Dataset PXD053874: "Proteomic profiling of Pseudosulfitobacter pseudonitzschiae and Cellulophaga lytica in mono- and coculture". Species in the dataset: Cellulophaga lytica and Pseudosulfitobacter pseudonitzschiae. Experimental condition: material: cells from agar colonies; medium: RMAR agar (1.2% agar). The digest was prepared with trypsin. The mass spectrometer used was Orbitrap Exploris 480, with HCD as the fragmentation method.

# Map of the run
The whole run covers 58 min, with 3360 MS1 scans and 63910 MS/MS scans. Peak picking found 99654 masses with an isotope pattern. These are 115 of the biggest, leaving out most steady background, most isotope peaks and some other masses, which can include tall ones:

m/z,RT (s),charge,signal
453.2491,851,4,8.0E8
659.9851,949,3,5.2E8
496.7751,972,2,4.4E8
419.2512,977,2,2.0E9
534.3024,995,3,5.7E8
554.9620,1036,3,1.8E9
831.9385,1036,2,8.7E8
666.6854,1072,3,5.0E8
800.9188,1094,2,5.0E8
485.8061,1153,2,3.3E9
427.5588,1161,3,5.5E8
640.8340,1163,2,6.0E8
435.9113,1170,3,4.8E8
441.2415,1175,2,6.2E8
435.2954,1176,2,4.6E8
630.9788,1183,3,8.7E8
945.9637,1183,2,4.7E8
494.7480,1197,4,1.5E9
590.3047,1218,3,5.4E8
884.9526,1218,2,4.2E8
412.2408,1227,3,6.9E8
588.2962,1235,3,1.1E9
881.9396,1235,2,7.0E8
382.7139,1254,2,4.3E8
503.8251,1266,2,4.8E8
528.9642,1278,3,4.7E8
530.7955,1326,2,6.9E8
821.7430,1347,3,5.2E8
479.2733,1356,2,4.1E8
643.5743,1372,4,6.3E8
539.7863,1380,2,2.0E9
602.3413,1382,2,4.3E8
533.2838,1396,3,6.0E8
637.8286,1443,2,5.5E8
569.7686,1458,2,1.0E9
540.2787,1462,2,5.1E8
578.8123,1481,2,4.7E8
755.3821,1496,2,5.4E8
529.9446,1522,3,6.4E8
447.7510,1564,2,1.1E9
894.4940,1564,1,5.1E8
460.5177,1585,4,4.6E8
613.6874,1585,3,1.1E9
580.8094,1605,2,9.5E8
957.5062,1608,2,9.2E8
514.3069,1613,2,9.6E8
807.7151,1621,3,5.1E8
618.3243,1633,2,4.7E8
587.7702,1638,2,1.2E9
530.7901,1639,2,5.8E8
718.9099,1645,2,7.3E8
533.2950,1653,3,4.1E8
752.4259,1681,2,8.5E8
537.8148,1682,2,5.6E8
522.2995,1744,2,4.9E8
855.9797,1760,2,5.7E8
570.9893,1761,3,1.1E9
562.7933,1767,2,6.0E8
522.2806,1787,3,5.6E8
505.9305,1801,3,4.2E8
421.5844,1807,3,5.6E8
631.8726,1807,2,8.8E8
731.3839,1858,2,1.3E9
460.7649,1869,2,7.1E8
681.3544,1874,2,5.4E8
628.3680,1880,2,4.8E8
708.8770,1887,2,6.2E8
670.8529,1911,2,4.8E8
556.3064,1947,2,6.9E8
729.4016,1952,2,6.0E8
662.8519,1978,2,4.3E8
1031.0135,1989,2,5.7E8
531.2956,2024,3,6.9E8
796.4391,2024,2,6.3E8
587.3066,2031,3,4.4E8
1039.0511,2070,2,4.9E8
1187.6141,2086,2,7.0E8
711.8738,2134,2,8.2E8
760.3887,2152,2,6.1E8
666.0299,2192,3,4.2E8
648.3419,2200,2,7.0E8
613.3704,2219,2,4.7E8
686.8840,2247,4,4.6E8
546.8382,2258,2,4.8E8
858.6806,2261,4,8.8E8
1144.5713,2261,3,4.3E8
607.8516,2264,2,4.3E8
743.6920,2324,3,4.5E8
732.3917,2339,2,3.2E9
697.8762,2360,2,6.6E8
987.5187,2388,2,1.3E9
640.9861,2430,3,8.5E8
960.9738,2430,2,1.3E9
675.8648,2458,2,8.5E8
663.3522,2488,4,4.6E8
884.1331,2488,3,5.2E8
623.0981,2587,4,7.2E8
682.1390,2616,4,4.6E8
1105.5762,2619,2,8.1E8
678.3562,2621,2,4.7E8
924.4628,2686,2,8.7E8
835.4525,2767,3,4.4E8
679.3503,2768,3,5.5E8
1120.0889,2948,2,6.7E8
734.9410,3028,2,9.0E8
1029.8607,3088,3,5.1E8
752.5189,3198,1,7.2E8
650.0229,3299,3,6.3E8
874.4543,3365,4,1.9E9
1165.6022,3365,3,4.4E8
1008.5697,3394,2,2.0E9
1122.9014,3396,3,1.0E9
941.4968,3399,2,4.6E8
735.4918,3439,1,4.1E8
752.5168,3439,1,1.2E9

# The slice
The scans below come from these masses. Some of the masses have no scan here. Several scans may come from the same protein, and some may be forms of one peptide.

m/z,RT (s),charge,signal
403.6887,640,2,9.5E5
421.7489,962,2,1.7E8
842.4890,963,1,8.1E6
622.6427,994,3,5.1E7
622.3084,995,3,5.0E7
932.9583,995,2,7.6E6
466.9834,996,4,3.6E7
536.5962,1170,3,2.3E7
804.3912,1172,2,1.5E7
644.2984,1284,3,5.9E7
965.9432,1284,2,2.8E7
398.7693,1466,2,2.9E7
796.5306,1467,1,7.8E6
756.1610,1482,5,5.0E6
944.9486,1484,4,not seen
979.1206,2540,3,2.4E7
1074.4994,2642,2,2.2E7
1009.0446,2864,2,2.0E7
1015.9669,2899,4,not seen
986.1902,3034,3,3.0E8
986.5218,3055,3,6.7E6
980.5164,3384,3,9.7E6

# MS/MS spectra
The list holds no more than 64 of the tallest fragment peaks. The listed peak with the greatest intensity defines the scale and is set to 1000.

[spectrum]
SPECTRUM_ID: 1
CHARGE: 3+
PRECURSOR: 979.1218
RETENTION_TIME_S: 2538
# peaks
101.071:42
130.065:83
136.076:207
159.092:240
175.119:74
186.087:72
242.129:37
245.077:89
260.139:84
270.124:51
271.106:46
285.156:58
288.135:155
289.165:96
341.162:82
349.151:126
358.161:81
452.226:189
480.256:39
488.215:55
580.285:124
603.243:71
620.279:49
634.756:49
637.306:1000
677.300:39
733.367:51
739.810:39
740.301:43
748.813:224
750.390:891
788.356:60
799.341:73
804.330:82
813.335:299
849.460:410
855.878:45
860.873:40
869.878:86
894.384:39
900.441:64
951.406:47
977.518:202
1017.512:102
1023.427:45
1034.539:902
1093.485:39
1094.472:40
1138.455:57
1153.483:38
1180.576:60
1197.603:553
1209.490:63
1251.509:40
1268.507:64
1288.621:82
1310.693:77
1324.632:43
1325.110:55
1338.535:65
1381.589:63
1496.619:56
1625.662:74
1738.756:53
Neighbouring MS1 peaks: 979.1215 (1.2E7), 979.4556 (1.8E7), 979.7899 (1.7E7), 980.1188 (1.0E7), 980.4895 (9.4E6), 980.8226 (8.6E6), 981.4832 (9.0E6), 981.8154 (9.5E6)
Peptide call: WTAEDGKSYDDLDELYGQVLGQYNR (confident)
Protein: Zinc-dependent metalloprotease (Celly_0681, F0RBB3)
Interpreted peaks: 101.071 (immonium Q); 136.076 (immonium Y); 159.092 (immonium W); 175.119 (y1); 186.087 (internal GQ); 245.077 (internal ED); 260.139 (a2); 270.124 (b2-H2O); 285.156 (internal GQV); 288.135 (b2); 289.165 (y2); 341.162 (b3-H2O); 349.151 (internal YGQ); 358.161 (internal LDE); 452.226 (y3); 488.215 (b4); 580.285 (y4); 603.243 (b5); 620.279 (y5-NH3); 634.756 (b11 2+); 637.306 (y5); 733.367 (y6-NH3); 739.810 (b13-H2O 2+); 740.301 (b13-NH3 2+); 748.813 (b13 2+); 750.390 (y6); 788.356 (b7); 804.330 (b14-H2O 2+); 813.335 (b14 2+); 849.460 (y7); 860.873 (b15-H2O 2+); 869.878 (b15 2+); 951.406 (b16 2+); 977.518 (y8); 1017.512 (y9-NH3); 1034.539 (y9); 1093.485 (b19 2+); 1153.483 (b10); 1180.576 (y10-NH3); 1197.603 (y10); 1268.507 (b11); 1310.693 (y11); 1381.589 (b12); 1496.619 (b13); 1625.662 (b14); 1738.756 (b15)

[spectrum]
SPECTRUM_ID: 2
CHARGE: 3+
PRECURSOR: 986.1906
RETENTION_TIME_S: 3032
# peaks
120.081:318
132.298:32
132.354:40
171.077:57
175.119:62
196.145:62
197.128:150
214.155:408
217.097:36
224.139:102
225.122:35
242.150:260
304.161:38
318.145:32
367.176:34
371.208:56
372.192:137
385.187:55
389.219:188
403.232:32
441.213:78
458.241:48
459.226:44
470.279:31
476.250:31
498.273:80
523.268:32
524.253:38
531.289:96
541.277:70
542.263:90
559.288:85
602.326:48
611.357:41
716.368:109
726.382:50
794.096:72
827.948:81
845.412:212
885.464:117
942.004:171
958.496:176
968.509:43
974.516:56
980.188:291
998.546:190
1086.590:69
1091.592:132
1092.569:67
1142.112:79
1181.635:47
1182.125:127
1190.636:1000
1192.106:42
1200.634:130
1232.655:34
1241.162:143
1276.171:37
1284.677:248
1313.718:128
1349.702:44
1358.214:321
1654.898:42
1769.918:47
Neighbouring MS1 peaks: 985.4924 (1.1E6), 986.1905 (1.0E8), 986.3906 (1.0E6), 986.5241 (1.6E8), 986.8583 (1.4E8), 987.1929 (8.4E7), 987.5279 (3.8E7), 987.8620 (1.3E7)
Peptide call: QLFSTPTWLIDNNILNKIENAGAVER (confident)
Protein: Zinc-dependent metalloprotease (Celly_0681, F0RBB3)
Interpreted peaks: 120.081 (immonium F); 175.119 (y1); 214.155 (a2); 224.139 (b2-H2O); 225.122 (b2-NH3); 242.150 (b2); 304.161 (y2); 367.176 (internal PTW-H2O); 371.208 (b3-H2O); 372.192 (b3-NH3); 385.187 (internal PTW); 389.219 (b3); 403.232 (y3); 458.241 (b4-H2O); 459.226 (b4-NH3); 476.250 (b4); 498.273 (internal PTWL); 531.289 (y5); 559.288 (b5-H2O); 602.326 (y6); 611.357 (internal PTWLI); 716.368 (y7); 726.382 (internal PTWLID); 827.948 (y15 2+); 845.412 (y8); 885.464 (y16 2+); 942.004 (y17 2+); 958.496 (y9); 980.188 (precursor-H2O 3+); 998.546 (y18 2+); 1086.590 (y10); 1091.592 (y19 2+); 1142.112 (y20 2+); 1181.635 (y21-H2O 2+); 1182.125 (y21-NH3 2+); 1190.636 (y21 2+); 1200.634 (y11); 1232.655 (y22-NH3 2+); 1241.162 (y22 2+); 1276.171 (y23-NH3 2+); 1284.677 (y23 2+); 1313.718 (y12); 1349.702 (y24-NH3 2+); 1358.214 (y24 2+); 1654.898 (y15); 1769.918 (y16)

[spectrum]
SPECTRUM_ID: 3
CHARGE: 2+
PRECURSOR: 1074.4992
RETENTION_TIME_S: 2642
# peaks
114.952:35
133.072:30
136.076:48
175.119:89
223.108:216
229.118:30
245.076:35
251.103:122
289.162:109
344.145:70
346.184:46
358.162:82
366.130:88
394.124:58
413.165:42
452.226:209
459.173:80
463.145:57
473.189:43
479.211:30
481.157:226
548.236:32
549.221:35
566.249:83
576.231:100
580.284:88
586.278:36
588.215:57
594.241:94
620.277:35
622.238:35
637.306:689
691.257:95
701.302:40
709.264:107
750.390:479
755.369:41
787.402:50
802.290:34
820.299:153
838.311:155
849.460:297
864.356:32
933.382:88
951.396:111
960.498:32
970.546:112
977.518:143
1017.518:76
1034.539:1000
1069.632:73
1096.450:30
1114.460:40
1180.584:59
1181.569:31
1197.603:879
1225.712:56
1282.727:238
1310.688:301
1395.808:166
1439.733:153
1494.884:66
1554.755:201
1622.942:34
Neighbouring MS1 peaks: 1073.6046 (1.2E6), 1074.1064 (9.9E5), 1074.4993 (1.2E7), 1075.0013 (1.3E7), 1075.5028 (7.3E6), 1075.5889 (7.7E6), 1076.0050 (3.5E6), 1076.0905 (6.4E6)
Relative to scan 1, this peptide measures about 787.36 Da lighter. The peaks in common include that scan's y4, y5, y6, y7, y8, y9, y10 and y11. Moved by the same mass: that scan's b10 to 366.130 (b3 here), b11 to 481.157 (b4 here), b12 to 594.241 (b5 here), b13 to 709.264 (b6 here), b14 to 838.311 (b7 here).
Peptide call: SYDDLDELYGQVLGQYNR (confident)
Protein: Zinc-dependent metalloprotease (Celly_0681, F0RBB3)
Interpreted peaks: 136.076 (immonium Y); 175.119 (y1); 223.108 (a2); 229.118 (internal DL); 245.076 (internal DE); 251.103 (b2); 289.162 (y2); 344.145 (internal DDL); 358.162 (internal LDE); 366.130 (b3); 394.124 (internal YDD); 452.226 (y3); 459.173 (internal DDLD); 463.145 (b4-H2O); 473.189 (internal DLDE); 481.157 (b4); 566.249 (a5); 576.231 (b5-H2O); 580.284 (y4); 594.241 (b5); 620.277 (y5-NH3); 637.306 (y5); 691.257 (b6-H2O); 709.264 (b6); 750.390 (y6); 820.299 (b7-H2O); 838.311 (b7); 849.460 (y7); 933.382 (b8-H2O); 951.396 (b8); 960.498 (y8-NH3); 977.518 (y8); 1017.518 (y9-NH3); 1034.539 (y9); 1096.450 (b9-H2O); 1114.460 (b9); 1180.584 (y10-NH3); 1197.603 (y10); 1310.688 (y11); 1439.733 (y12); 1554.755 (y13)

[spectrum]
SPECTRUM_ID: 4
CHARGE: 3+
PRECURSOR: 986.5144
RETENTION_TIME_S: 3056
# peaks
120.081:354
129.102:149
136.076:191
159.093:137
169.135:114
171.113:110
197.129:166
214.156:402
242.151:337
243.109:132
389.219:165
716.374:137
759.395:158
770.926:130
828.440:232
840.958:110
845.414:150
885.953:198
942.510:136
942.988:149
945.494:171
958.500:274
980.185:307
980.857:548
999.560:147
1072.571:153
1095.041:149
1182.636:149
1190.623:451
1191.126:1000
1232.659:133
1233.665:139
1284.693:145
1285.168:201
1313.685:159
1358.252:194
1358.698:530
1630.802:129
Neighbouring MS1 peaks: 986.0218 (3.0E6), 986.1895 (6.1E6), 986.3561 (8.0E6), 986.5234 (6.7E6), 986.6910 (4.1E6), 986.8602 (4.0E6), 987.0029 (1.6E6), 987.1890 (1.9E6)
Compared with scan 2, the neutral mass is about 0.97 Da heavier. Shared peaks include scan 2's b2, b3, y7, y8 and y9. Moved by the same mass, divided by the ion's charge: scan 2's y15 2+ to 828.440, y16 2+ to 885.953, y21 2+ to 1191.126, y23 2+ to 1285.168, y24 2+ to 1358.698.
Peptide call: QLFSTPTWLIDN(+0.98)NILNKIENAGAVER (possible); else QLFSTPTWLIDNN(+0.98)ILNKIENAGAVER (unlikely); else QLFSTPTWLIDNNILN(+0.98)KIENAGAVER (unlikely)
The fragments leave the site open.
Protein: Zinc-dependent metalloprotease (Celly_0681, F0RBB3)
Interpreted peaks under the best match: 120.081 (immonium F); 159.093 (immonium W); 171.113 (internal AV); 214.156 (a2); 242.151 (b2); 243.109 (internal NAG); 389.219 (b3); 716.374 (y7); 770.926 (y14 2+); 828.440 (y15 2+); 845.414 (y8); 885.953 (y16 2+); 958.500 (y9); 980.857 (precursor-NH3 3+); 1182.636 (y11-H2O); 1191.126 (y21 2+); 1232.659 (y22-H2O 2+); 1285.168 (y23 2+); 1358.698 (y24 2+)

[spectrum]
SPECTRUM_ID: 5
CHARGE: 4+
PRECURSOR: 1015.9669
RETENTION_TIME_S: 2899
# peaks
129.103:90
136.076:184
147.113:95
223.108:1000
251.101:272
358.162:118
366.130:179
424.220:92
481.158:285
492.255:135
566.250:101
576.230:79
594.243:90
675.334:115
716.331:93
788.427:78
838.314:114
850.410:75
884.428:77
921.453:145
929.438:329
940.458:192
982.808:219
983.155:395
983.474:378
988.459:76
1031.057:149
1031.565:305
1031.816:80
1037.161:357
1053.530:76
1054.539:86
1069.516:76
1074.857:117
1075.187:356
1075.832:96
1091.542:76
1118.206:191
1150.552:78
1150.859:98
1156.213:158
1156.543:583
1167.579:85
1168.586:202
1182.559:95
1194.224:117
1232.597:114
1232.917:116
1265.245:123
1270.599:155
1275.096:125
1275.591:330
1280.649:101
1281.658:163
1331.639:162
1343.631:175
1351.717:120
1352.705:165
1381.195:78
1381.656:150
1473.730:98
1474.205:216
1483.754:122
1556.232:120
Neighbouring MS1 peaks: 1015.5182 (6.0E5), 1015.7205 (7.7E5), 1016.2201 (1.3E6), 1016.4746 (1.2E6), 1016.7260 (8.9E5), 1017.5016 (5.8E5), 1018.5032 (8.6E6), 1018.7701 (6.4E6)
Peptide call: SYDDLDELYGQ(+0.98)VLGQYNRYMGHVSNNVGGVYENYK (unlikely); else SYDDLDELYGQVLGQYNRYMGHVSNNVGGVYENYK at M+1 (unlikely); else SYDDLDELYGQVLGQ(+0.98)YNRYMGHVSNNVGGVYENYK (unlikely); else SYDDLDELYGQVLGQYN(+0.98)RYMGHVSNNVGGVYENYK (unlikely)
Protein: Zinc-dependent metalloprotease (Celly_0681, F0RBB3), if the peptide is right
Interpreted peaks under the best match: 129.103 (y1-H2O); 136.076 (immonium Y); 147.113 (y1); 223.108 (a2); 251.101 (b2); 358.162 (internal LDE); 366.130 (b3); 424.220 (y3); 481.158 (b4); 566.250 (a5); 576.230 (b5-H2O); 594.243 (b5); 716.331 (y5); 838.314 (b7); 850.410 (y22 3+); 884.428 (y16 2+); 929.438 (y8); 983.155 (y26 3+); 1075.187 (y28 3+); 1118.206 (y29 3+); 1156.543 (y30 3+); 1182.559 (y20 2+); 1194.224 (y31 3+); 1232.597 (y32 3+); 1275.096 (y22 2+); 1275.591 (y22 2+ isotope); 1331.639 (y23 2+); 1343.631 (y12); 1381.195 (y24 2+); 1474.205 (y26 2+)

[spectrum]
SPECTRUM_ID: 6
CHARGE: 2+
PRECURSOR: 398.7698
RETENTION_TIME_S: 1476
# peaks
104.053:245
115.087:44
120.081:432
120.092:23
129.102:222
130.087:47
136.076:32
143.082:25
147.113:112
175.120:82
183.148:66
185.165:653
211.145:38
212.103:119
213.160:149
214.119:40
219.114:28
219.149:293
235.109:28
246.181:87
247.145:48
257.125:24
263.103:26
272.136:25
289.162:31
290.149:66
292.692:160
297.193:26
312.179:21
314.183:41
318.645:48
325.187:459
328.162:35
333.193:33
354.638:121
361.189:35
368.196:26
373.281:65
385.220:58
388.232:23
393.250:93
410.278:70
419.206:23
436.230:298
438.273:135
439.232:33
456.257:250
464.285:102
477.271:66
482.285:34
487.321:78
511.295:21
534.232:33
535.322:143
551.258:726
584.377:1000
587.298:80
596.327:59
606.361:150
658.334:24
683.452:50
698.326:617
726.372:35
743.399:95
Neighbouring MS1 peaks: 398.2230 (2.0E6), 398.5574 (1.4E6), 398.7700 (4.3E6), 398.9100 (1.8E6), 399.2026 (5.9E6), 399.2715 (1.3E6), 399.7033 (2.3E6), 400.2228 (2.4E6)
Peptide call: IVPNLIK (probable)
Protein: Zinc-dependent metalloprotease (Celly_0681, F0RBB3)
Interpreted peaks: 129.102 (y1-H2O); 130.087 (y1-NH3); 147.113 (y1); 185.165 (a2); 213.160 (b2); 292.692 (y5 2+); 325.187 (internal PNL); 373.281 (y3); 438.273 (internal PNLI); 487.321 (y4); 584.377 (y5); 683.452 (y6)
Likely also present: KNAAAMAAAFVK, charge 3, m/z 398.22; its peaks: 246.181 (y2); 314.183 (b3); 385.220 (b4); 393.250 (y3); 456.257 (b5); 464.285 (y4); 535.322 (y5); 587.298 (b6); 606.361 (y6); 658.334 (b7)

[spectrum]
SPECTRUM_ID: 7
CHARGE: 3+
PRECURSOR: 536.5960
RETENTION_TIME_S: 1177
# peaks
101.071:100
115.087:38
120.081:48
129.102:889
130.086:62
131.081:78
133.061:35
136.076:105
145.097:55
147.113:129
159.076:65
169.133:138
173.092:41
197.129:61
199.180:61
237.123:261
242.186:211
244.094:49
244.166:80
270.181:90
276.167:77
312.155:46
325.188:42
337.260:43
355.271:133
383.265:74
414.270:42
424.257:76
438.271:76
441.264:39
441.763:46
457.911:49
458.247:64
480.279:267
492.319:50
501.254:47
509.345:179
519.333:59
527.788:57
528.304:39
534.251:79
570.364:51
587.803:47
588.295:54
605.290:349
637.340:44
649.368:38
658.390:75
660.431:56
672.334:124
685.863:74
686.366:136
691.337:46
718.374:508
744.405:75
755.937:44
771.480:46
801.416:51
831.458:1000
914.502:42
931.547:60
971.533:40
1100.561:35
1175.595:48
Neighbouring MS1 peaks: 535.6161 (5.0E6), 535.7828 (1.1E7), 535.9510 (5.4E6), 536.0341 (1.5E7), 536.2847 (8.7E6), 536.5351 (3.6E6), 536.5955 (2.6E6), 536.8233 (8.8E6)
Peptide call: TYDQEGAVYTHVPK (probable)
Protein: Zinc-dependent metalloprotease (Celly_0681, F0RBB3)
Interpreted peaks: 101.071 (immonium Q); 129.102 (y1-H2O); 130.086 (y1-NH3); 136.076 (immonium Y); 147.113 (y1); 237.123 (a2); 244.166 (y2); 672.334 (y12 2+); 744.405 (y6); 914.502 (y8); 971.533 (y9)
Likely also present: LKLLAEETR, charge 2, m/z 536.82; its peaks: 242.186 (b2); 276.167 (y2); 355.271 (b3); 534.251 (y4); 605.290 (y5); 718.374 (y6); 831.458 (y7)

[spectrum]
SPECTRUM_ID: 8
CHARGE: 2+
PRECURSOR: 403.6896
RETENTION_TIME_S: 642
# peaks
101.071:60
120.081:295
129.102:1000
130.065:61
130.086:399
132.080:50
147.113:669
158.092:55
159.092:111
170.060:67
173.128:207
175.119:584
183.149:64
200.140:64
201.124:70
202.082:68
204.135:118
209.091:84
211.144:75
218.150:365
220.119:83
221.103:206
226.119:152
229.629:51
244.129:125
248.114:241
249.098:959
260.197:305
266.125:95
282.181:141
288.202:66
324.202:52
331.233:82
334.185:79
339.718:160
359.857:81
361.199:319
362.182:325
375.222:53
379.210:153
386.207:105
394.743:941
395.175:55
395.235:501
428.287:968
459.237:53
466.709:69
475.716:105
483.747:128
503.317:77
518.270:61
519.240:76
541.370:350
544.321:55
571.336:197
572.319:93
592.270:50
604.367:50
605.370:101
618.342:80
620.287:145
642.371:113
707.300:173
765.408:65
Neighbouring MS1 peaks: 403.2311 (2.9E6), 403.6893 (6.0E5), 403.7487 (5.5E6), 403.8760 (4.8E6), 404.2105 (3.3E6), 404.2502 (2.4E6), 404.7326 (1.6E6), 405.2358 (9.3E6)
Peptide call: WTAEDGK (probable)
Protein: Zinc-dependent metalloprotease (Celly_0681, F0RBB3)
Interpreted peaks: 129.102 (y1-H2O); 130.086 (y1-NH3); 147.113 (y1); 159.092 (immonium W); 204.135 (y2); 395.175 (precursor-NH3 2+); 519.240 (y5); 620.287 (y6)
Likely also present: DKSNFDKDLK, charge 3, m/z 403.88; its peaks: 244.129 (b2); 260.197 (y2); 375.222 (y3); 503.317 (y4); 592.270 (b5); 618.342 (y5); 707.300 (b6)

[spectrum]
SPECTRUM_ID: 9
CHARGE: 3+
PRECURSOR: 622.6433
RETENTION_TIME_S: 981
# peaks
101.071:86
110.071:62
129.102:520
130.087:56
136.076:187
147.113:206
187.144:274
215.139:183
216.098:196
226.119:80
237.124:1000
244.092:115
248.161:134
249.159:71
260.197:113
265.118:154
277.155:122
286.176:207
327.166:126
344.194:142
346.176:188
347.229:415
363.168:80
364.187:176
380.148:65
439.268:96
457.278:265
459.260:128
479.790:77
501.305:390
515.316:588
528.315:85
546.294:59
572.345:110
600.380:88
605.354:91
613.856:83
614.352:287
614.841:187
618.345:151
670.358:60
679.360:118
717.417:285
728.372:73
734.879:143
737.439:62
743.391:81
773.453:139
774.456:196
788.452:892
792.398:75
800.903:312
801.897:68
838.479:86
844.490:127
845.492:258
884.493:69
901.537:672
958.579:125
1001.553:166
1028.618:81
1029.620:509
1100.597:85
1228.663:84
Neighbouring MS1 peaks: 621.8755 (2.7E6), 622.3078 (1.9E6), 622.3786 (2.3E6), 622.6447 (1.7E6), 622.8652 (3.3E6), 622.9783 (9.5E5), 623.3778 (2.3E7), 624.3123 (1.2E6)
Peptide call: TYDQEGAVYTHVPKEK at M+1 (confident)
Protein: Zinc-dependent metalloprotease (Celly_0681, F0RBB3)
Interpreted peaks: 101.071 (immonium Q); 110.071 (immonium H); 129.102 (y1-H2O); 130.087 (y1-NH3); 136.076 (immonium Y); 147.113 (y1); 237.124 (a2); 265.118 (b2); 346.176 (internal VYT-H2O); 364.187 (internal VYT); 380.148 (b3); 501.305 (y4); 600.380 (y5); 614.841 (y11 2+); 670.358 (y12-H2O 2+); 679.360 (y12 2+); 734.879 (y13-NH3 2+); 737.439 (y6); 743.391 (y13 2+); 792.398 (y14-NH3 2+); 800.903 (y14 2+); 838.479 (y7); 1001.553 (y8); 1100.597 (y9); 1228.663 (y11)

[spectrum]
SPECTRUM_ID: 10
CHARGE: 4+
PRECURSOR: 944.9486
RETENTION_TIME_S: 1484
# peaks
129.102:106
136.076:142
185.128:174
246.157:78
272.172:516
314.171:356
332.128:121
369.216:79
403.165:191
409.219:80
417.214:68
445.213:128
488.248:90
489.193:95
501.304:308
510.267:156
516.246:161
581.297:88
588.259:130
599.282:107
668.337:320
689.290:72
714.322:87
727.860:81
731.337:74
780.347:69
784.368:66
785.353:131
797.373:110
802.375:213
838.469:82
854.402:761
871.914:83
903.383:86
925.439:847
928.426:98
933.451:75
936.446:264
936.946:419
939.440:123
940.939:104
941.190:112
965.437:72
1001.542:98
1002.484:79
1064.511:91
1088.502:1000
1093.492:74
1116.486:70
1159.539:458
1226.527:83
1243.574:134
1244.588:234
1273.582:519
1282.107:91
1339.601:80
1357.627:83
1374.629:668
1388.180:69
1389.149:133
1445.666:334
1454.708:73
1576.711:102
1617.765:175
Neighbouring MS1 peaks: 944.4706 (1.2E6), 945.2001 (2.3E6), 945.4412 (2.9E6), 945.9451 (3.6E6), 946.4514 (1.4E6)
Peptide call: YMGHVSNNVGGVYENYKTYDQEGAVYTHVPKEK (probable)
Protein: Zinc-dependent metalloprotease (Celly_0681, F0RBB3)
Interpreted peaks: 129.102 (y1-H2O); 136.076 (immonium Y); 369.216 (y6 2+); 489.193 (b4); 501.304 (y4); 588.259 (b5); 599.282 (b12-H2O 2+); 838.469 (y7); 903.383 (b8); 1001.542 (y8); 1088.502 (a11); 1116.486 (b11); 1388.180 (y24 2+)

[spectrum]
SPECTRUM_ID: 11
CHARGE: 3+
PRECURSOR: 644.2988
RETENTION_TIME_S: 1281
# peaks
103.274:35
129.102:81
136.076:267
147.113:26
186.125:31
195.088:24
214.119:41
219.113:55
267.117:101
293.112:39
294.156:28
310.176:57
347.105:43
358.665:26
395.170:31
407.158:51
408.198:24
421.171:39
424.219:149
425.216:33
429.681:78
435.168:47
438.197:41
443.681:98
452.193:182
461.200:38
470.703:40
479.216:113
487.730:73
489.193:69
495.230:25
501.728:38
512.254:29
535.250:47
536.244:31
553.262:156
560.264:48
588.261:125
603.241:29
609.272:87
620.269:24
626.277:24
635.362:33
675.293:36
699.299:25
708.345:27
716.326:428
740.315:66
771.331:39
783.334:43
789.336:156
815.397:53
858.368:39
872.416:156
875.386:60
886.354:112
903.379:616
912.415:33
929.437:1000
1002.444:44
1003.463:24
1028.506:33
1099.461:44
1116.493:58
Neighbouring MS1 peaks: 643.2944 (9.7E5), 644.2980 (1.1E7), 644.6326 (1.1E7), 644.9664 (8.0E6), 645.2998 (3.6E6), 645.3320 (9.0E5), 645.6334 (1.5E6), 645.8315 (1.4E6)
Against scan 10, the neutral mass is about 1845.89 Da lighter. Shared peaks include scan 10's b4, b5, b8 and b11.
Peptide call: YMGHVSNNVGGVYENYK (confident)
Protein: Zinc-dependent metalloprotease (Celly_0681, F0RBB3)
Interpreted peaks: 129.102 (y1-H2O); 136.076 (immonium Y); 147.113 (y1); 186.125 (internal NV-CO); 195.088 (internal GH); 214.119 (internal NV); 267.117 (a2); 293.112 (internal YE); 294.156 (internal GHV); 310.176 (y2); 358.665 (y5 2+); 395.170 (b7 2+); 407.158 (internal YEN); 408.198 (y6 2+); 424.219 (y3); 443.681 (b8-NH3 2+); 452.193 (b8 2+); 461.200 (a4); 489.193 (b4); 501.728 (b9 2+); 535.250 (y4-H2O); 553.262 (y4); 560.264 (a5); 588.261 (b5); 675.293 (b6); 699.299 (y5-NH3); 716.326 (y5); 771.331 (b7-H2O); 789.336 (b7); 815.397 (y6); 872.416 (y7); 875.386 (a8); 886.354 (b8-NH3); 903.379 (b8); 912.415 (y8-NH3); 929.437 (y8); 1002.444 (b9); 1028.506 (y9); 1099.461 (b11-NH3); 1116.493 (b11)

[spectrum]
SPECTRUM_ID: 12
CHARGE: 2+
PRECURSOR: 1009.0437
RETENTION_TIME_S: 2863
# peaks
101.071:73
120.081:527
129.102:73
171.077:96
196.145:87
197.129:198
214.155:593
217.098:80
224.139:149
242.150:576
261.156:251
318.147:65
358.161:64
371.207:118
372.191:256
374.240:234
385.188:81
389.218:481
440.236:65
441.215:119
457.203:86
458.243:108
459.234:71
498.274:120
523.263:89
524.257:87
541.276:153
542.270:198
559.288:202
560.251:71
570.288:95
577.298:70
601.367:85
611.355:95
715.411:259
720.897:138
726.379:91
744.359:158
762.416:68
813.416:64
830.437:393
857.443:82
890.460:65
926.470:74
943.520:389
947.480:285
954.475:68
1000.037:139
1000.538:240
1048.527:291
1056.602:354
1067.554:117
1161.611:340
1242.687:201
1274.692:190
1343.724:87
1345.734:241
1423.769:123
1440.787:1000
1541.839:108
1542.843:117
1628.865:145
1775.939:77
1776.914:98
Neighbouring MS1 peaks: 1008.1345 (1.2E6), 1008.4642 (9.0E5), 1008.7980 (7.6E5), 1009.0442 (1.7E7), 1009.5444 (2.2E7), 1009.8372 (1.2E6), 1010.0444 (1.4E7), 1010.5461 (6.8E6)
Compared with scan 2, the neutral mass is about 939.48 Da lighter. Recurring here: that scan's b2 and b3. Moved by the same mass, divided by the ion's charge: scan 2's y11 to 261.156 (y2 here), y12 to 374.240 (y3 here), y15 to 715.411 (y6 here), y16 to 830.437 (y7 here), y21 2+ to 720.897 (y12 2+ here).
Peptide call: QLFSTPTWLIDNNILNK (confident)
Protein: Zinc-dependent metalloprotease (Celly_0681, F0RBB3)
Interpreted peaks: 101.071 (a1); 120.081 (immonium F); 129.102 (y1-H2O); 214.155 (a2); 224.139 (b2-H2O); 242.150 (b2); 261.156 (y2); 371.207 (b3-H2O); 372.191 (b3-NH3); 374.240 (y3); 385.188 (internal PTW); 389.218 (b3); 457.203 (internal IDNN); 458.243 (b4-H2O); 498.274 (internal PTWL); 559.288 (b5-H2O); 577.298 (b5); 601.367 (y5); 611.355 (internal PTWLI); 715.411 (y6); 720.897 (y12 2+); 726.379 (internal PTWLID); 762.416 (y13-H2O 2+); 813.416 (y7-NH3); 830.437 (y7); 943.520 (y8); 1000.037 (precursor-H2O 2+); 1000.538 (precursor-H2O 2+ isotope); 1056.602 (y9); 1242.687 (y10); 1343.724 (y11); 1423.769 (y12-NH3); 1440.787 (y12); 1541.839 (y13); 1542.843 (y13 isotope); 1628.865 (y14); 1775.939 (y15)
Likely also present: AMLEDIAILTGGTVISEER, charge 2, m/z 1009.53; its peaks: 744.359 (b7); 857.443 (b8); 890.460 (y8); 947.480 (y9); 1048.527 (y10); 1161.611 (y11); 1274.692 (y12); 1345.734 (y13)

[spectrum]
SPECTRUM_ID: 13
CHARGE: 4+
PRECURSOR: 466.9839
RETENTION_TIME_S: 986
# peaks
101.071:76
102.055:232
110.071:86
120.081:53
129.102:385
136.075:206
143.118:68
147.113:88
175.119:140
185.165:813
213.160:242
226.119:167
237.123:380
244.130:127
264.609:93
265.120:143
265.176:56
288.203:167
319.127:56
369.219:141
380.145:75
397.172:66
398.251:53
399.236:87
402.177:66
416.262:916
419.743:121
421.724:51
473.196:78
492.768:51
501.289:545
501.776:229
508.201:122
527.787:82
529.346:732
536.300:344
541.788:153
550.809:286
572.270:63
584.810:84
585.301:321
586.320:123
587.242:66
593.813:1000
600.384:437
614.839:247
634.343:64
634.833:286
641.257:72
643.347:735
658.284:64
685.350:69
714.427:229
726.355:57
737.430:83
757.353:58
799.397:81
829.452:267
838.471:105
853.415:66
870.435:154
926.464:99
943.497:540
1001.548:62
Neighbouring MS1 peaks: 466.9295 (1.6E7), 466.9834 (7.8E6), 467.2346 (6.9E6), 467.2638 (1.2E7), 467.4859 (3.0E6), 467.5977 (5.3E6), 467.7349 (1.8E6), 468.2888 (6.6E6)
Against scan 10, this peptide measures about 1911.86 Da lighter. Shared peaks include scan 10's y6 2+, y7 and y8.
Peptide call: TYDQEGAVYTHVPKEK (confident)
Protein: Zinc-dependent metalloprotease (Celly_0681, F0RBB3)
Interpreted peaks: 101.071 (immonium Q); 102.055 (immonium E); 110.071 (immonium H); 129.102 (y1-H2O); 136.075 (immonium Y); 147.113 (y1); 237.123 (a2); 265.120 (b2); 369.219 (y6 2+); 380.145 (b3); 419.743 (y7 2+); 492.768 (y8-NH3 2+); 508.201 (b4); 550.809 (y9 2+); 586.320 (y10 2+); 614.839 (y11 2+); 737.430 (y6); 838.471 (y7); 1001.548 (y8)
Likely also present: IVDKNDNAIQLR, charge 3, m/z 466.93; its peaks: 175.119 (y1); 213.160 (b2); 288.203 (y2); 416.262 (y3); 529.346 (y4); 600.384 (y5); 685.350 (b6); 714.427 (y6); 799.397 (b7); 829.452 (y7); 870.435 (b8); 943.497 (y8)

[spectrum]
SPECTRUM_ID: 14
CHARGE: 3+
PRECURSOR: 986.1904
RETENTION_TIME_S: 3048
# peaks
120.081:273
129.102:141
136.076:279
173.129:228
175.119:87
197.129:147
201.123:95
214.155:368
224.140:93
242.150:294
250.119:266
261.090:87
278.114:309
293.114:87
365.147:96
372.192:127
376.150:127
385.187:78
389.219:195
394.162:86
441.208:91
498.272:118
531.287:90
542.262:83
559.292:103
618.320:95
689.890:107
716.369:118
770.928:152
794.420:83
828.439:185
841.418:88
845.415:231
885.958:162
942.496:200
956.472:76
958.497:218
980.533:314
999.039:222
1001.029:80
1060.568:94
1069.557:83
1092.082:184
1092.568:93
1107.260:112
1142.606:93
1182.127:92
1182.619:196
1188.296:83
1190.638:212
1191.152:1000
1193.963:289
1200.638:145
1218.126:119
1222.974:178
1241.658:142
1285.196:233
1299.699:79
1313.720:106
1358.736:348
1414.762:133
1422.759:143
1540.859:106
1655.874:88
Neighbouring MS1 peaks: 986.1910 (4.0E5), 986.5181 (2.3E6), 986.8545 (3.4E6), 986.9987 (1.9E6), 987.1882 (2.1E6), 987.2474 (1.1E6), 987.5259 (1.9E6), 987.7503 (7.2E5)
The same precursor as scan 2 and at about the same time. The peaks in common include scan 2's y1, y5, y7, y8, y9, y11, y12 and y21 2+.
Peptide call: QLFSTPTWLIDNNILNKIENAGAVER (probable)
Protein: Zinc-dependent metalloprotease (Celly_0681, F0RBB3)
Interpreted peaks: 120.081 (immonium F); 175.119 (y1); 214.155 (a2); 224.140 (b2-H2O); 242.150 (b2); 372.192 (b3-NH3); 385.187 (internal PTW); 389.219 (b3); 498.272 (internal PTWL); 531.287 (y5); 559.292 (b5-H2O); 716.369 (y7); 770.928 (y14 2+); 845.415 (y8); 958.497 (y9); 1069.557 (y10-NH3); 1182.127 (y21-NH3 2+); 1182.619 (y11-H2O); 1190.638 (y21 2+); 1200.638 (y11); 1313.720 (y12); 1414.762 (y25 2+); 1540.859 (y14)

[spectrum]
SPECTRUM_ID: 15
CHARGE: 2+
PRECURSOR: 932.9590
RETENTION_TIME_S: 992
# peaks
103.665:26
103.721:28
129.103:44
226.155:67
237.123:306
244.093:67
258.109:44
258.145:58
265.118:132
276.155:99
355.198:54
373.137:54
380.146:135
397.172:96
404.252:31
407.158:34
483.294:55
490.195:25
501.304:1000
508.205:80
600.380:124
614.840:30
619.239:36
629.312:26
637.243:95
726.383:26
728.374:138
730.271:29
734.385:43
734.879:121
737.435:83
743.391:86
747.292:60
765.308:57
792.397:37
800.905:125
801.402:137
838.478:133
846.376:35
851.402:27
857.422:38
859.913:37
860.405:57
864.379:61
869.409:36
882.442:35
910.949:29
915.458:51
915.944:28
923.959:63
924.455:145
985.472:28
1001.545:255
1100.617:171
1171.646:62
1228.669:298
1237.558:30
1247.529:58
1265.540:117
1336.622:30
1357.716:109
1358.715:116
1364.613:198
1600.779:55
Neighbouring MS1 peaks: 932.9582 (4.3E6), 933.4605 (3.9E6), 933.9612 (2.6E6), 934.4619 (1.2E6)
The same neutral mass as scan 13, at another charge and at about the same time. Recurring here: that scan's b2, b3, b4, y6, y7, y8 and y11 2+.
Peptide call: TYDQEGAVYTHVPKEK (confident)
Protein: Zinc-dependent metalloprotease (Celly_0681, F0RBB3)
Interpreted peaks: 129.103 (y1-H2O); 226.155 (internal PK); 237.123 (a2); 244.093 (internal DQ); 258.109 (internal QE); 258.145 (y2-H2O); 265.118 (b2); 276.155 (y2); 355.198 (internal PKE); 373.137 (internal DQE); 380.146 (b3); 404.252 (y3); 407.158 (internal YDQ); 483.294 (y4-H2O); 490.195 (b4-H2O); 501.304 (y4); 508.205 (b4); 600.380 (y5); 614.840 (y11 2+); 619.239 (b5-H2O); 637.243 (b5); 734.385 (y13-H2O 2+); 734.879 (y13-NH3 2+); 737.435 (y6); 743.391 (y13 2+); 747.292 (b7-H2O); 765.308 (b7); 792.397 (y14-NH3 2+); 800.905 (y14 2+); 801.402 (y14 2+ isotope); 838.478 (y7); 846.376 (b8-H2O); 851.402 (b15-NH3 2+); 859.913 (b15 2+); 864.379 (b8); 882.442 (y15 2+); 923.959 (precursor-H2O 2+); 924.455 (precursor-NH3 2+); 1001.545 (y8); 1100.617 (y9); 1171.646 (y10); 1228.669 (y11); 1237.558 (a11); 1247.529 (b11-H2O); 1265.540 (b11); 1336.622 (a12); 1357.716 (y12); 1358.715 (y12 isotope); 1364.613 (b12); 1600.779 (y14)

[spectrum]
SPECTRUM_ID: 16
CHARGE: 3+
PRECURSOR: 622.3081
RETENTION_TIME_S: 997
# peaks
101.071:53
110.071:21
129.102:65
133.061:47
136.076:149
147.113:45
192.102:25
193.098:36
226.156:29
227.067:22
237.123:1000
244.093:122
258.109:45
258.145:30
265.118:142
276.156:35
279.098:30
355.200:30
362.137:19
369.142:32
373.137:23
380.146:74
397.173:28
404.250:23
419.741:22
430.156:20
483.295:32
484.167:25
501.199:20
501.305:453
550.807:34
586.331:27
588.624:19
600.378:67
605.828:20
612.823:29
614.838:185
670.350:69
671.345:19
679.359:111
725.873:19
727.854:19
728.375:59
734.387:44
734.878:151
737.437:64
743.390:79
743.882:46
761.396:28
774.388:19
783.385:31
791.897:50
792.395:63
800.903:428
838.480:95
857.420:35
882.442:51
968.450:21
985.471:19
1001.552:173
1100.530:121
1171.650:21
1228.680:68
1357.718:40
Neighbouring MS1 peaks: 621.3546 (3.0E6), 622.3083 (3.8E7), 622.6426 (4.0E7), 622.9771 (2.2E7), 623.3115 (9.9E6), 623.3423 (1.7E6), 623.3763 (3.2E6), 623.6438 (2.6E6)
The same neutral mass as scan 15, at another charge and at about the same time. The peaks in common include that scan's y8, y10, y11, y11 2+, y12, y13 2+, y14 2+ and y15 2+.
Peptide call: TYDQEGAVYTHVPKEK (confident)
Protein: Zinc-dependent metalloprotease (Celly_0681, F0RBB3)
Interpreted peaks: 101.071 (immonium Q); 110.071 (immonium H); 129.102 (y1-H2O); 136.076 (immonium Y); 147.113 (y1); 226.156 (internal PK); 237.123 (a2); 244.093 (internal DQ); 258.109 (internal QE); 258.145 (y2-H2O); 265.118 (b2); 276.156 (y2); 279.098 (internal YD); 355.200 (internal PKE); 362.137 (b3-H2O); 373.137 (internal DQE); 380.146 (b3); 404.250 (y3); 419.741 (y7 2+); 430.156 (internal DQEG); 483.295 (y4-H2O); 501.305 (y4); 550.807 (y9 2+); 586.331 (y10 2+); 588.624 (y15 3+); 600.378 (y5); 605.828 (y11-H2O 2+); 614.838 (y11 2+); 670.350 (y12-H2O 2+); 679.359 (y12 2+); 734.387 (y13-H2O 2+); 734.878 (y13-NH3 2+); 737.437 (y6); 743.390 (y13 2+); 791.897 (y14-H2O 2+); 792.395 (y14-NH3 2+); 800.903 (y14 2+); 838.480 (y7); 882.442 (y15 2+); 1001.552 (y8); 1171.650 (y10); 1228.680 (y11); 1357.718 (y12)

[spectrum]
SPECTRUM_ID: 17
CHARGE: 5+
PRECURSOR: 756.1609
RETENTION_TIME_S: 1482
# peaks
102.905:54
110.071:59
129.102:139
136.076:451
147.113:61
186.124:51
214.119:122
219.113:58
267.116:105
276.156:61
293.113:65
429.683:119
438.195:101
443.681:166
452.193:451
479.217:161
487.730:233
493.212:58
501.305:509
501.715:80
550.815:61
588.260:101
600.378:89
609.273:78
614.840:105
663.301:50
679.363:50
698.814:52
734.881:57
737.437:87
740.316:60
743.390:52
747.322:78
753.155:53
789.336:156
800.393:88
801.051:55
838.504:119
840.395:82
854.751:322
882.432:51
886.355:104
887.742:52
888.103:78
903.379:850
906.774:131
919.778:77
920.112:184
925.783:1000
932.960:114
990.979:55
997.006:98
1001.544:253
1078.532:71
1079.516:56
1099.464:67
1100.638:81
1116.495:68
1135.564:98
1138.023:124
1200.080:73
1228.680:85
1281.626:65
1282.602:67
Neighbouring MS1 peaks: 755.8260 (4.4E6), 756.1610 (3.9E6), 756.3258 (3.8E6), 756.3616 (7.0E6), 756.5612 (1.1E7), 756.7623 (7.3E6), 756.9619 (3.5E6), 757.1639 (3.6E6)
Same neutral mass as scan 10, at another charge and at about the same time. The peaks in common include that scan's b5, b8, b11, y4 and y8.
Peptide call: YMGHVSNNVGGVYENYKTYDQEGAVYTHVPKEK (confident)
Protein: Zinc-dependent metalloprotease (Celly_0681, F0RBB3)
Interpreted peaks: 110.071 (immonium H); 129.102 (y1-H2O); 136.076 (immonium Y); 147.113 (y1); 186.124 (internal NV-CO); 214.119 (internal NV); 267.116 (a2); 276.156 (y2); 293.113 (internal YE); 443.681 (b8-NH3 2+); 452.193 (b8 2+); 493.212 (b9-NH3 2+); 501.305 (y4); 550.815 (y9 2+); 588.260 (b5); 600.378 (y5); 614.840 (y11 2+); 679.363 (y12 2+); 734.881 (y13-NH3 2+); 737.437 (y6); 743.390 (y13 2+); 789.336 (b7); 800.393 (y20 3+); 854.751 (y21 3+); 882.432 (y15 2+); 886.355 (b8-NH3); 903.379 (b8); 906.774 (y23 3+); 925.783 (y24 3+); 932.960 (y16 2+); 997.006 (y17 2+); 1001.544 (y8); 1078.532 (y18 2+); 1099.464 (b11-NH3); 1116.495 (b11); 1135.564 (y19 2+); 1200.080 (y20 2+); 1228.680 (y11); 1281.626 (y21 2+)

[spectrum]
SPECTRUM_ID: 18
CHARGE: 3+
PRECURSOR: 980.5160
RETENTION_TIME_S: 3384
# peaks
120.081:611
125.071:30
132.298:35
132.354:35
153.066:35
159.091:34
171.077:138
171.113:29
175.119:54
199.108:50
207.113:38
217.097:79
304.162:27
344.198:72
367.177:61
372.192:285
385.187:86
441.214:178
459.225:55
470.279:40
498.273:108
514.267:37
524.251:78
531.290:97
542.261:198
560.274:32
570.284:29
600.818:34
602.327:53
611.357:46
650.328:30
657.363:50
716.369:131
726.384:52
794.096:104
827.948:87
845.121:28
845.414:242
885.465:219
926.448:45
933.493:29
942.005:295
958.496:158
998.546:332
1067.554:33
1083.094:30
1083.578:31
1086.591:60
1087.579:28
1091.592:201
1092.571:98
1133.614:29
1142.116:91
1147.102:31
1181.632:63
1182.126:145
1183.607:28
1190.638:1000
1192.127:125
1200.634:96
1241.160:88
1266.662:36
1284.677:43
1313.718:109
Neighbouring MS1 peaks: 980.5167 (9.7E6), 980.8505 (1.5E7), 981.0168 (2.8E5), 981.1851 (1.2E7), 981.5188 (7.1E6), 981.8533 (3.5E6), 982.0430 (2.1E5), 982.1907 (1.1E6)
Relative to scan 14, this peptide measures about 17.02 Da lighter. The peaks in common include that scan's y1, y5, y7, y8, y9, y11, y12 and y21 2+. Shifted by that mass: that scan's b3 to 372.192.
Peptide call: (-17.03)-QLFSTPTWLIDNNILNKIENAGAVER (confident)
Protein: Zinc-dependent metalloprotease (Celly_0681, F0RBB3)
Interpreted peaks: 120.081 (immonium F); 159.091 (immonium W); 171.113 (internal AV); 175.119 (y1); 199.108 (internal TP); 207.113 (b2-H2O); 304.162 (y2); 344.198 (a3); 367.177 (internal PTW-H2O); 372.192 (b3); 385.187 (internal PTW); 441.214 (b4-H2O); 459.225 (b4); 498.273 (internal PTWL); 514.267 (y5-NH3); 531.290 (y5); 542.261 (b5-H2O); 560.274 (b5); 600.818 (y11 2+); 602.327 (y6); 611.357 (internal PTWLI); 657.363 (y12 2+); 716.369 (y7); 726.384 (internal PTWLID); 827.948 (y15 2+); 845.414 (y8); 885.465 (y16 2+); 926.448 (b8-H2O); 933.493 (y17-NH3 2+); 942.005 (y17 2+); 958.496 (y9); 998.546 (y18 2+); 1086.591 (y10); 1091.592 (y19 2+); 1142.116 (y20 2+); 1181.632 (y21-H2O 2+); 1182.126 (y21-NH3 2+); 1183.607 (y11-NH3); 1190.638 (y21 2+); 1200.634 (y11); 1241.160 (y22 2+); 1284.677 (y23 2+); 1313.718 (y12)

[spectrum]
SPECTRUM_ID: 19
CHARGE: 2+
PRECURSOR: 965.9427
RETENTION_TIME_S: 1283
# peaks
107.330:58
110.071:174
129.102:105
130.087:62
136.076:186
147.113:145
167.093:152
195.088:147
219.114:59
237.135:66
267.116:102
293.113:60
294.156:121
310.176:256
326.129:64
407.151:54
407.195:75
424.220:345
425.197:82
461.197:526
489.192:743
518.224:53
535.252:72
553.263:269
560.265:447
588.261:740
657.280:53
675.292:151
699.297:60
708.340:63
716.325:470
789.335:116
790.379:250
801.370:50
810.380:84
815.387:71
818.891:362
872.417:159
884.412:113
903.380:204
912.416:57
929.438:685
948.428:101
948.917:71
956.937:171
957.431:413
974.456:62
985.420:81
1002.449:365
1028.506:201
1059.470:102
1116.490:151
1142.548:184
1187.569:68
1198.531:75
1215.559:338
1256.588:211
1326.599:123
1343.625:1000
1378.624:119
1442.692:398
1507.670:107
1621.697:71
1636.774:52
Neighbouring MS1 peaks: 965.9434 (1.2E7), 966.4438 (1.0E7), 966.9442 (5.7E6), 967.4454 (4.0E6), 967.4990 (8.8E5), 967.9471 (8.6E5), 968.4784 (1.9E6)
The same neutral mass as scan 11, in a different charge state and at about the same time. Recurring here: that scan's y2, y3, y4, y5, y6, y7, y8 and y9.
Peptide call: YMGHVSNNVGGVYENYK (confident)
Protein: Zinc-dependent metalloprotease (Celly_0681, F0RBB3)
Interpreted peaks: 110.071 (immonium H); 129.102 (y1-H2O); 130.087 (y1-NH3); 136.076 (immonium Y); 147.113 (y1); 167.093 (internal GH-CO); 195.088 (internal GH); 237.135 (internal HV); 267.116 (a2); 293.113 (internal YE); 294.156 (internal GHV); 310.176 (y2); 326.129 (internal MGH); 407.195 (y3-NH3); 424.220 (y3); 425.197 (internal MGHV); 461.197 (a4); 489.192 (b4); 535.252 (y4-H2O); 553.263 (y4); 560.265 (a5); 588.261 (b5); 657.280 (b6-H2O); 675.292 (b6); 699.297 (y5-NH3); 716.325 (y5); 789.335 (b7); 790.379 (y14 2+); 810.380 (y15-NH3 2+); 815.387 (y6); 818.891 (y15 2+); 872.417 (y7); 884.412 (y16 2+); 903.380 (b8); 912.416 (y8-NH3); 929.438 (y8); 956.937 (precursor-H2O 2+); 957.431 (precursor-NH3 2+); 974.456 (a9); 985.420 (b9-NH3); 1002.449 (b9); 1028.506 (y9); 1059.470 (b10); 1116.490 (b11); 1142.548 (y10); 1187.569 (a12); 1198.531 (b12-NH3); 1215.559 (b12); 1256.588 (y11); 1326.599 (y12-NH3); 1343.625 (y12); 1378.624 (b13); 1442.692 (y13); 1507.670 (b14); 1621.697 (b15); 1636.774 (y15)

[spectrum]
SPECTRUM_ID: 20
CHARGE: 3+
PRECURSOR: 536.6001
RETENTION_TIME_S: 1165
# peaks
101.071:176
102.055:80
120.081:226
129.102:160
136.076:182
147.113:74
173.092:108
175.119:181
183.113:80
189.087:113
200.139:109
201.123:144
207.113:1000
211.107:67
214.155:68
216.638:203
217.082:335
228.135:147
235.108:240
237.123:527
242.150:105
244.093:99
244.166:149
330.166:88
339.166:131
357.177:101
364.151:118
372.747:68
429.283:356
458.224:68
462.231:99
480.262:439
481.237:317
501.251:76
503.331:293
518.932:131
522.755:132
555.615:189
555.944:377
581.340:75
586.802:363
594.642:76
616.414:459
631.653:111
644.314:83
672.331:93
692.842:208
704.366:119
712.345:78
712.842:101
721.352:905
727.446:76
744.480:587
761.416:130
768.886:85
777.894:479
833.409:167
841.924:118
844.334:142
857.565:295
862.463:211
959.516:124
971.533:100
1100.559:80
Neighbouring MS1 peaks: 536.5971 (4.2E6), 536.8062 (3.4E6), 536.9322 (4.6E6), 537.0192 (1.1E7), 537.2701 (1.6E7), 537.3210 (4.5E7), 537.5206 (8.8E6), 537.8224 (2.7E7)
The same precursor as scan 7 and at about the same time. Shared peaks include scan 7's y1, y2, y9 and y12 2+.
Peptide call: TYDQEGAVYTHVPK (probable)
Protein: Zinc-dependent metalloprotease (Celly_0681, F0RBB3)
Interpreted peaks: 101.071 (immonium Q); 102.055 (immonium E); 129.102 (y1-H2O); 136.076 (immonium Y); 147.113 (y1); 237.123 (a2); 244.166 (y2); 581.340 (y5); 672.331 (y12 2+); 971.533 (y9)
Likely also present: SEIQLSIKR, charge 2, m/z 537.32; its peaks: 175.119 (y1); 217.082 (b2); 330.166 (b3); 458.224 (b4); 503.331 (y4); 616.414 (y5)

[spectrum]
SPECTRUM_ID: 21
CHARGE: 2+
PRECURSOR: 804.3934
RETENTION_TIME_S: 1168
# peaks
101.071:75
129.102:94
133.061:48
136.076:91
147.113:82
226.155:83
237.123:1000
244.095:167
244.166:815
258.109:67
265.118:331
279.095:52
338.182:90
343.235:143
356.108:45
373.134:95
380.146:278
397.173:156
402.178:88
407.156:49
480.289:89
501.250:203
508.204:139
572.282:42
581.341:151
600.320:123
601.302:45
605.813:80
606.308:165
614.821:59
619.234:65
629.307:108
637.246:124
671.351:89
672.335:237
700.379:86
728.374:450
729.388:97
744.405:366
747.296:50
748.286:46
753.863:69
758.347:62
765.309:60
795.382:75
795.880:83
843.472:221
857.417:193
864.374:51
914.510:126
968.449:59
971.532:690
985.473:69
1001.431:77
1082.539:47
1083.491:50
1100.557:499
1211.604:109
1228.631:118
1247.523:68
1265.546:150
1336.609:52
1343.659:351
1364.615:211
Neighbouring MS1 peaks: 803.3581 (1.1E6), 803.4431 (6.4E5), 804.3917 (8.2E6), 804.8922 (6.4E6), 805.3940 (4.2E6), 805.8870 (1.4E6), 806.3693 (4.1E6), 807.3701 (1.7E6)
The same neutral mass as scan 7, at another charge and at about the same time. The peaks in common include scan 7's y1, y2, y6, y8, y9 and y12 2+.
Peptide call: TYDQEGAVYTHVPK (confident)
Protein: Zinc-dependent metalloprotease (Celly_0681, F0RBB3)
Interpreted peaks: 101.071 (immonium Q); 129.102 (y1-H2O); 136.076 (immonium Y); 147.113 (y1); 226.155 (y2-H2O); 237.123 (a2); 244.095 (internal DQ); 244.166 (y2); 258.109 (internal QE); 265.118 (b2); 338.182 (internal THV); 343.235 (y3); 373.134 (internal DQE); 380.146 (b3); 402.178 (internal YTH); 407.156 (internal YDQ); 480.289 (y4); 501.250 (internal VYTH); 508.204 (b4); 581.341 (y5); 605.813 (y11-H2O 2+); 606.308 (y11-NH3 2+); 614.821 (y11 2+); 619.234 (b5-H2O); 637.246 (b5); 672.335 (y12 2+); 744.405 (y6); 747.296 (b7-H2O); 748.286 (b7-NH3); 753.863 (y13 2+); 765.309 (b7); 795.382 (precursor-H2O 2+); 795.880 (precursor-NH3 2+); 843.472 (y7); 864.374 (b8); 914.510 (y8); 971.532 (y9); 1211.604 (y11-NH3); 1228.631 (y11); 1247.523 (b11-H2O); 1265.546 (b11); 1343.659 (y12); 1364.615 (b12)

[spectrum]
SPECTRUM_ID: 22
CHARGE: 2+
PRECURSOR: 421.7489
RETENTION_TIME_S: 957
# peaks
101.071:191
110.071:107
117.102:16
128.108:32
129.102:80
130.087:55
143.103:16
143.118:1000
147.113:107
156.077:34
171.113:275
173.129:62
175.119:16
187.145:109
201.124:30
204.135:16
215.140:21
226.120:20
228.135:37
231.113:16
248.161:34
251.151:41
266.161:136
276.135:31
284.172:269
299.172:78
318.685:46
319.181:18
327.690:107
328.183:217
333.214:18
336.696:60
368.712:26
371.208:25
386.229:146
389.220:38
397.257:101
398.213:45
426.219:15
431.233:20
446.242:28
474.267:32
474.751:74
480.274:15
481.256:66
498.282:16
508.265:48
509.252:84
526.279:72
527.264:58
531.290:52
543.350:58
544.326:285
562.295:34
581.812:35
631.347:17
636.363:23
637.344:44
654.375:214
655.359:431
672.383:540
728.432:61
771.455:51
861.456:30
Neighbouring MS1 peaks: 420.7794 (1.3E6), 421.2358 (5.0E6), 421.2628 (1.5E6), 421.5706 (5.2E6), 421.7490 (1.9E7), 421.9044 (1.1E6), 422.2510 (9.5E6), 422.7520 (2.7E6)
Peptide call: AVQFLHK (confident)
Protein: Zinc-dependent metalloprotease (Celly_0681, F0RBB3)
Interpreted peaks: 101.071 (immonium Q); 110.071 (immonium H); 129.102 (y1-H2O); 130.087 (y1-NH3); 143.118 (a2); 147.113 (y1); 171.113 (b2); 228.135 (internal VQ); 251.151 (internal LH); 266.161 (y2-H2O); 276.135 (internal QF); 284.172 (y2); 299.172 (b3); 328.183 (y5-NH3 2+); 336.696 (y5 2+); 386.229 (y6 2+); 389.220 (internal QFL); 397.257 (y3); 446.242 (b4); 526.279 (internal QFLH); 544.326 (y4); 655.359 (y5-NH3); 672.383 (y5); 771.455 (y6)

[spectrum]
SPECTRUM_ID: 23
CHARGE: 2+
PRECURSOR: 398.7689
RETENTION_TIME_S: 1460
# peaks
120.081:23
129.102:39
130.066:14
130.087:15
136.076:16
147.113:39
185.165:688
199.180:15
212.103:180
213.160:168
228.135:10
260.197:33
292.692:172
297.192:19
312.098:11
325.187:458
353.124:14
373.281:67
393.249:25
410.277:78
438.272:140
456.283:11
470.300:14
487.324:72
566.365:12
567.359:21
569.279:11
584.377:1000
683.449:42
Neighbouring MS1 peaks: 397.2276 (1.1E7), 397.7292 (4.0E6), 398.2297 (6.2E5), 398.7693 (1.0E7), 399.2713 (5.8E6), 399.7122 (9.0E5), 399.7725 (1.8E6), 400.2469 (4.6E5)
The same precursor as scan 6 and at about the same time. Shared peaks include scan 6's b2, y1, y3, y4, y5, y5 2+ and y6.
Peptide call: IVPNLIK (confident)
Protein: Zinc-dependent metalloprotease (Celly_0681, F0RBB3)
Interpreted peaks: 129.102 (y1-H2O); 130.087 (y1-NH3); 147.113 (y1); 185.165 (a2); 212.103 (internal PN); 213.160 (b2); 228.135 (internal NL); 260.197 (y2); 292.692 (y5 2+); 325.187 (internal PNL); 373.281 (y3); 438.272 (internal PNLI); 470.300 (y4-NH3); 487.324 (y4); 584.377 (y5); 683.449 (y6)

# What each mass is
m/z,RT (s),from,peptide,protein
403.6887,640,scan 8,WTAEDGK,Zinc-dependent metalloprotease (F0RBB3)
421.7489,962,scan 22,AVQFLHK,Zinc-dependent metalloprotease (F0RBB3)
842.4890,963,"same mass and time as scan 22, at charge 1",AVQFLHK,Zinc-dependent metalloprotease (F0RBB3)
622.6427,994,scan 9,TYDQEGAVYTHVPKEK at M+1,Zinc-dependent metalloprotease (F0RBB3)
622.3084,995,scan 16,TYDQEGAVYTHVPKEK,Zinc-dependent metalloprotease (F0RBB3)
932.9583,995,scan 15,TYDQEGAVYTHVPKEK,Zinc-dependent metalloprotease (F0RBB3)
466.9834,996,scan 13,TYDQEGAVYTHVPKEK,Zinc-dependent metalloprotease (F0RBB3)
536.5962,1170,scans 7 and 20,TYDQEGAVYTHVPK,Zinc-dependent metalloprotease (F0RBB3)
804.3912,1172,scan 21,TYDQEGAVYTHVPK,Zinc-dependent metalloprotease (F0RBB3)
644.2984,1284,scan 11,YMGHVSNNVGGVYENYK,Zinc-dependent metalloprotease (F0RBB3)
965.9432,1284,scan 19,YMGHVSNNVGGVYENYK,Zinc-dependent metalloprotease (F0RBB3)
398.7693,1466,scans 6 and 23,IVPNLIK,Zinc-dependent metalloprotease (F0RBB3)
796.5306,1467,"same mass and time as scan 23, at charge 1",IVPNLIK,Zinc-dependent metalloprotease (F0RBB3)
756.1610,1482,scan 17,YMGHVSNNVGGVYENYKTYDQEGAVYTHVPKEK,Zinc-dependent metalloprotease (F0RBB3)
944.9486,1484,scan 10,YMGHVSNNVGGVYENYKTYDQEGAVYTHVPKEK,Zinc-dependent metalloprotease (F0RBB3)
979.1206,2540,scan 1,WTAEDGKSYDDLDELYGQVLGQYNR,Zinc-dependent metalloprotease (F0RBB3)
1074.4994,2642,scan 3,SYDDLDELYGQVLGQYNR,Zinc-dependent metalloprotease (F0RBB3)
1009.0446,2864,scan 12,QLFSTPTWLIDNNILNK,Zinc-dependent metalloprotease (F0RBB3)
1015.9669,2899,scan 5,SYDDLDELYGQ(+0.98)VLGQYNRYMGHVSNNVGGVYENYK (only a guess),"Zinc-dependent metalloprotease (F0RBB3), if the peptide is right"
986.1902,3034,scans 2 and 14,QLFSTPTWLIDNNILNKIENAGAVER,Zinc-dependent metalloprotease (F0RBB3)
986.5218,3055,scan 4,QLFSTPTWLIDN(+0.98)NILNKIENAGAVER (site uncertain),Zinc-dependent metalloprotease (F0RBB3)
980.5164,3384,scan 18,(-17.03)-QLFSTPTWLIDNNILNKIENAGAVER,Zinc-dependent metalloprotease (F0RBB3)

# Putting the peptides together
- Scans 1, 2, 3, 4, 6, 7, 8, 9, 10, 11, 12, 13, 14, 15, 16, 17, 18, 19, 20, 21, 22 and 23: 11 peptides of Zinc-dependent metalloprotease (Celly_0681, F0RBB3). These scans cover residues 587-651 and 655-687 of its 826 residues. Scan 5 may belong here too.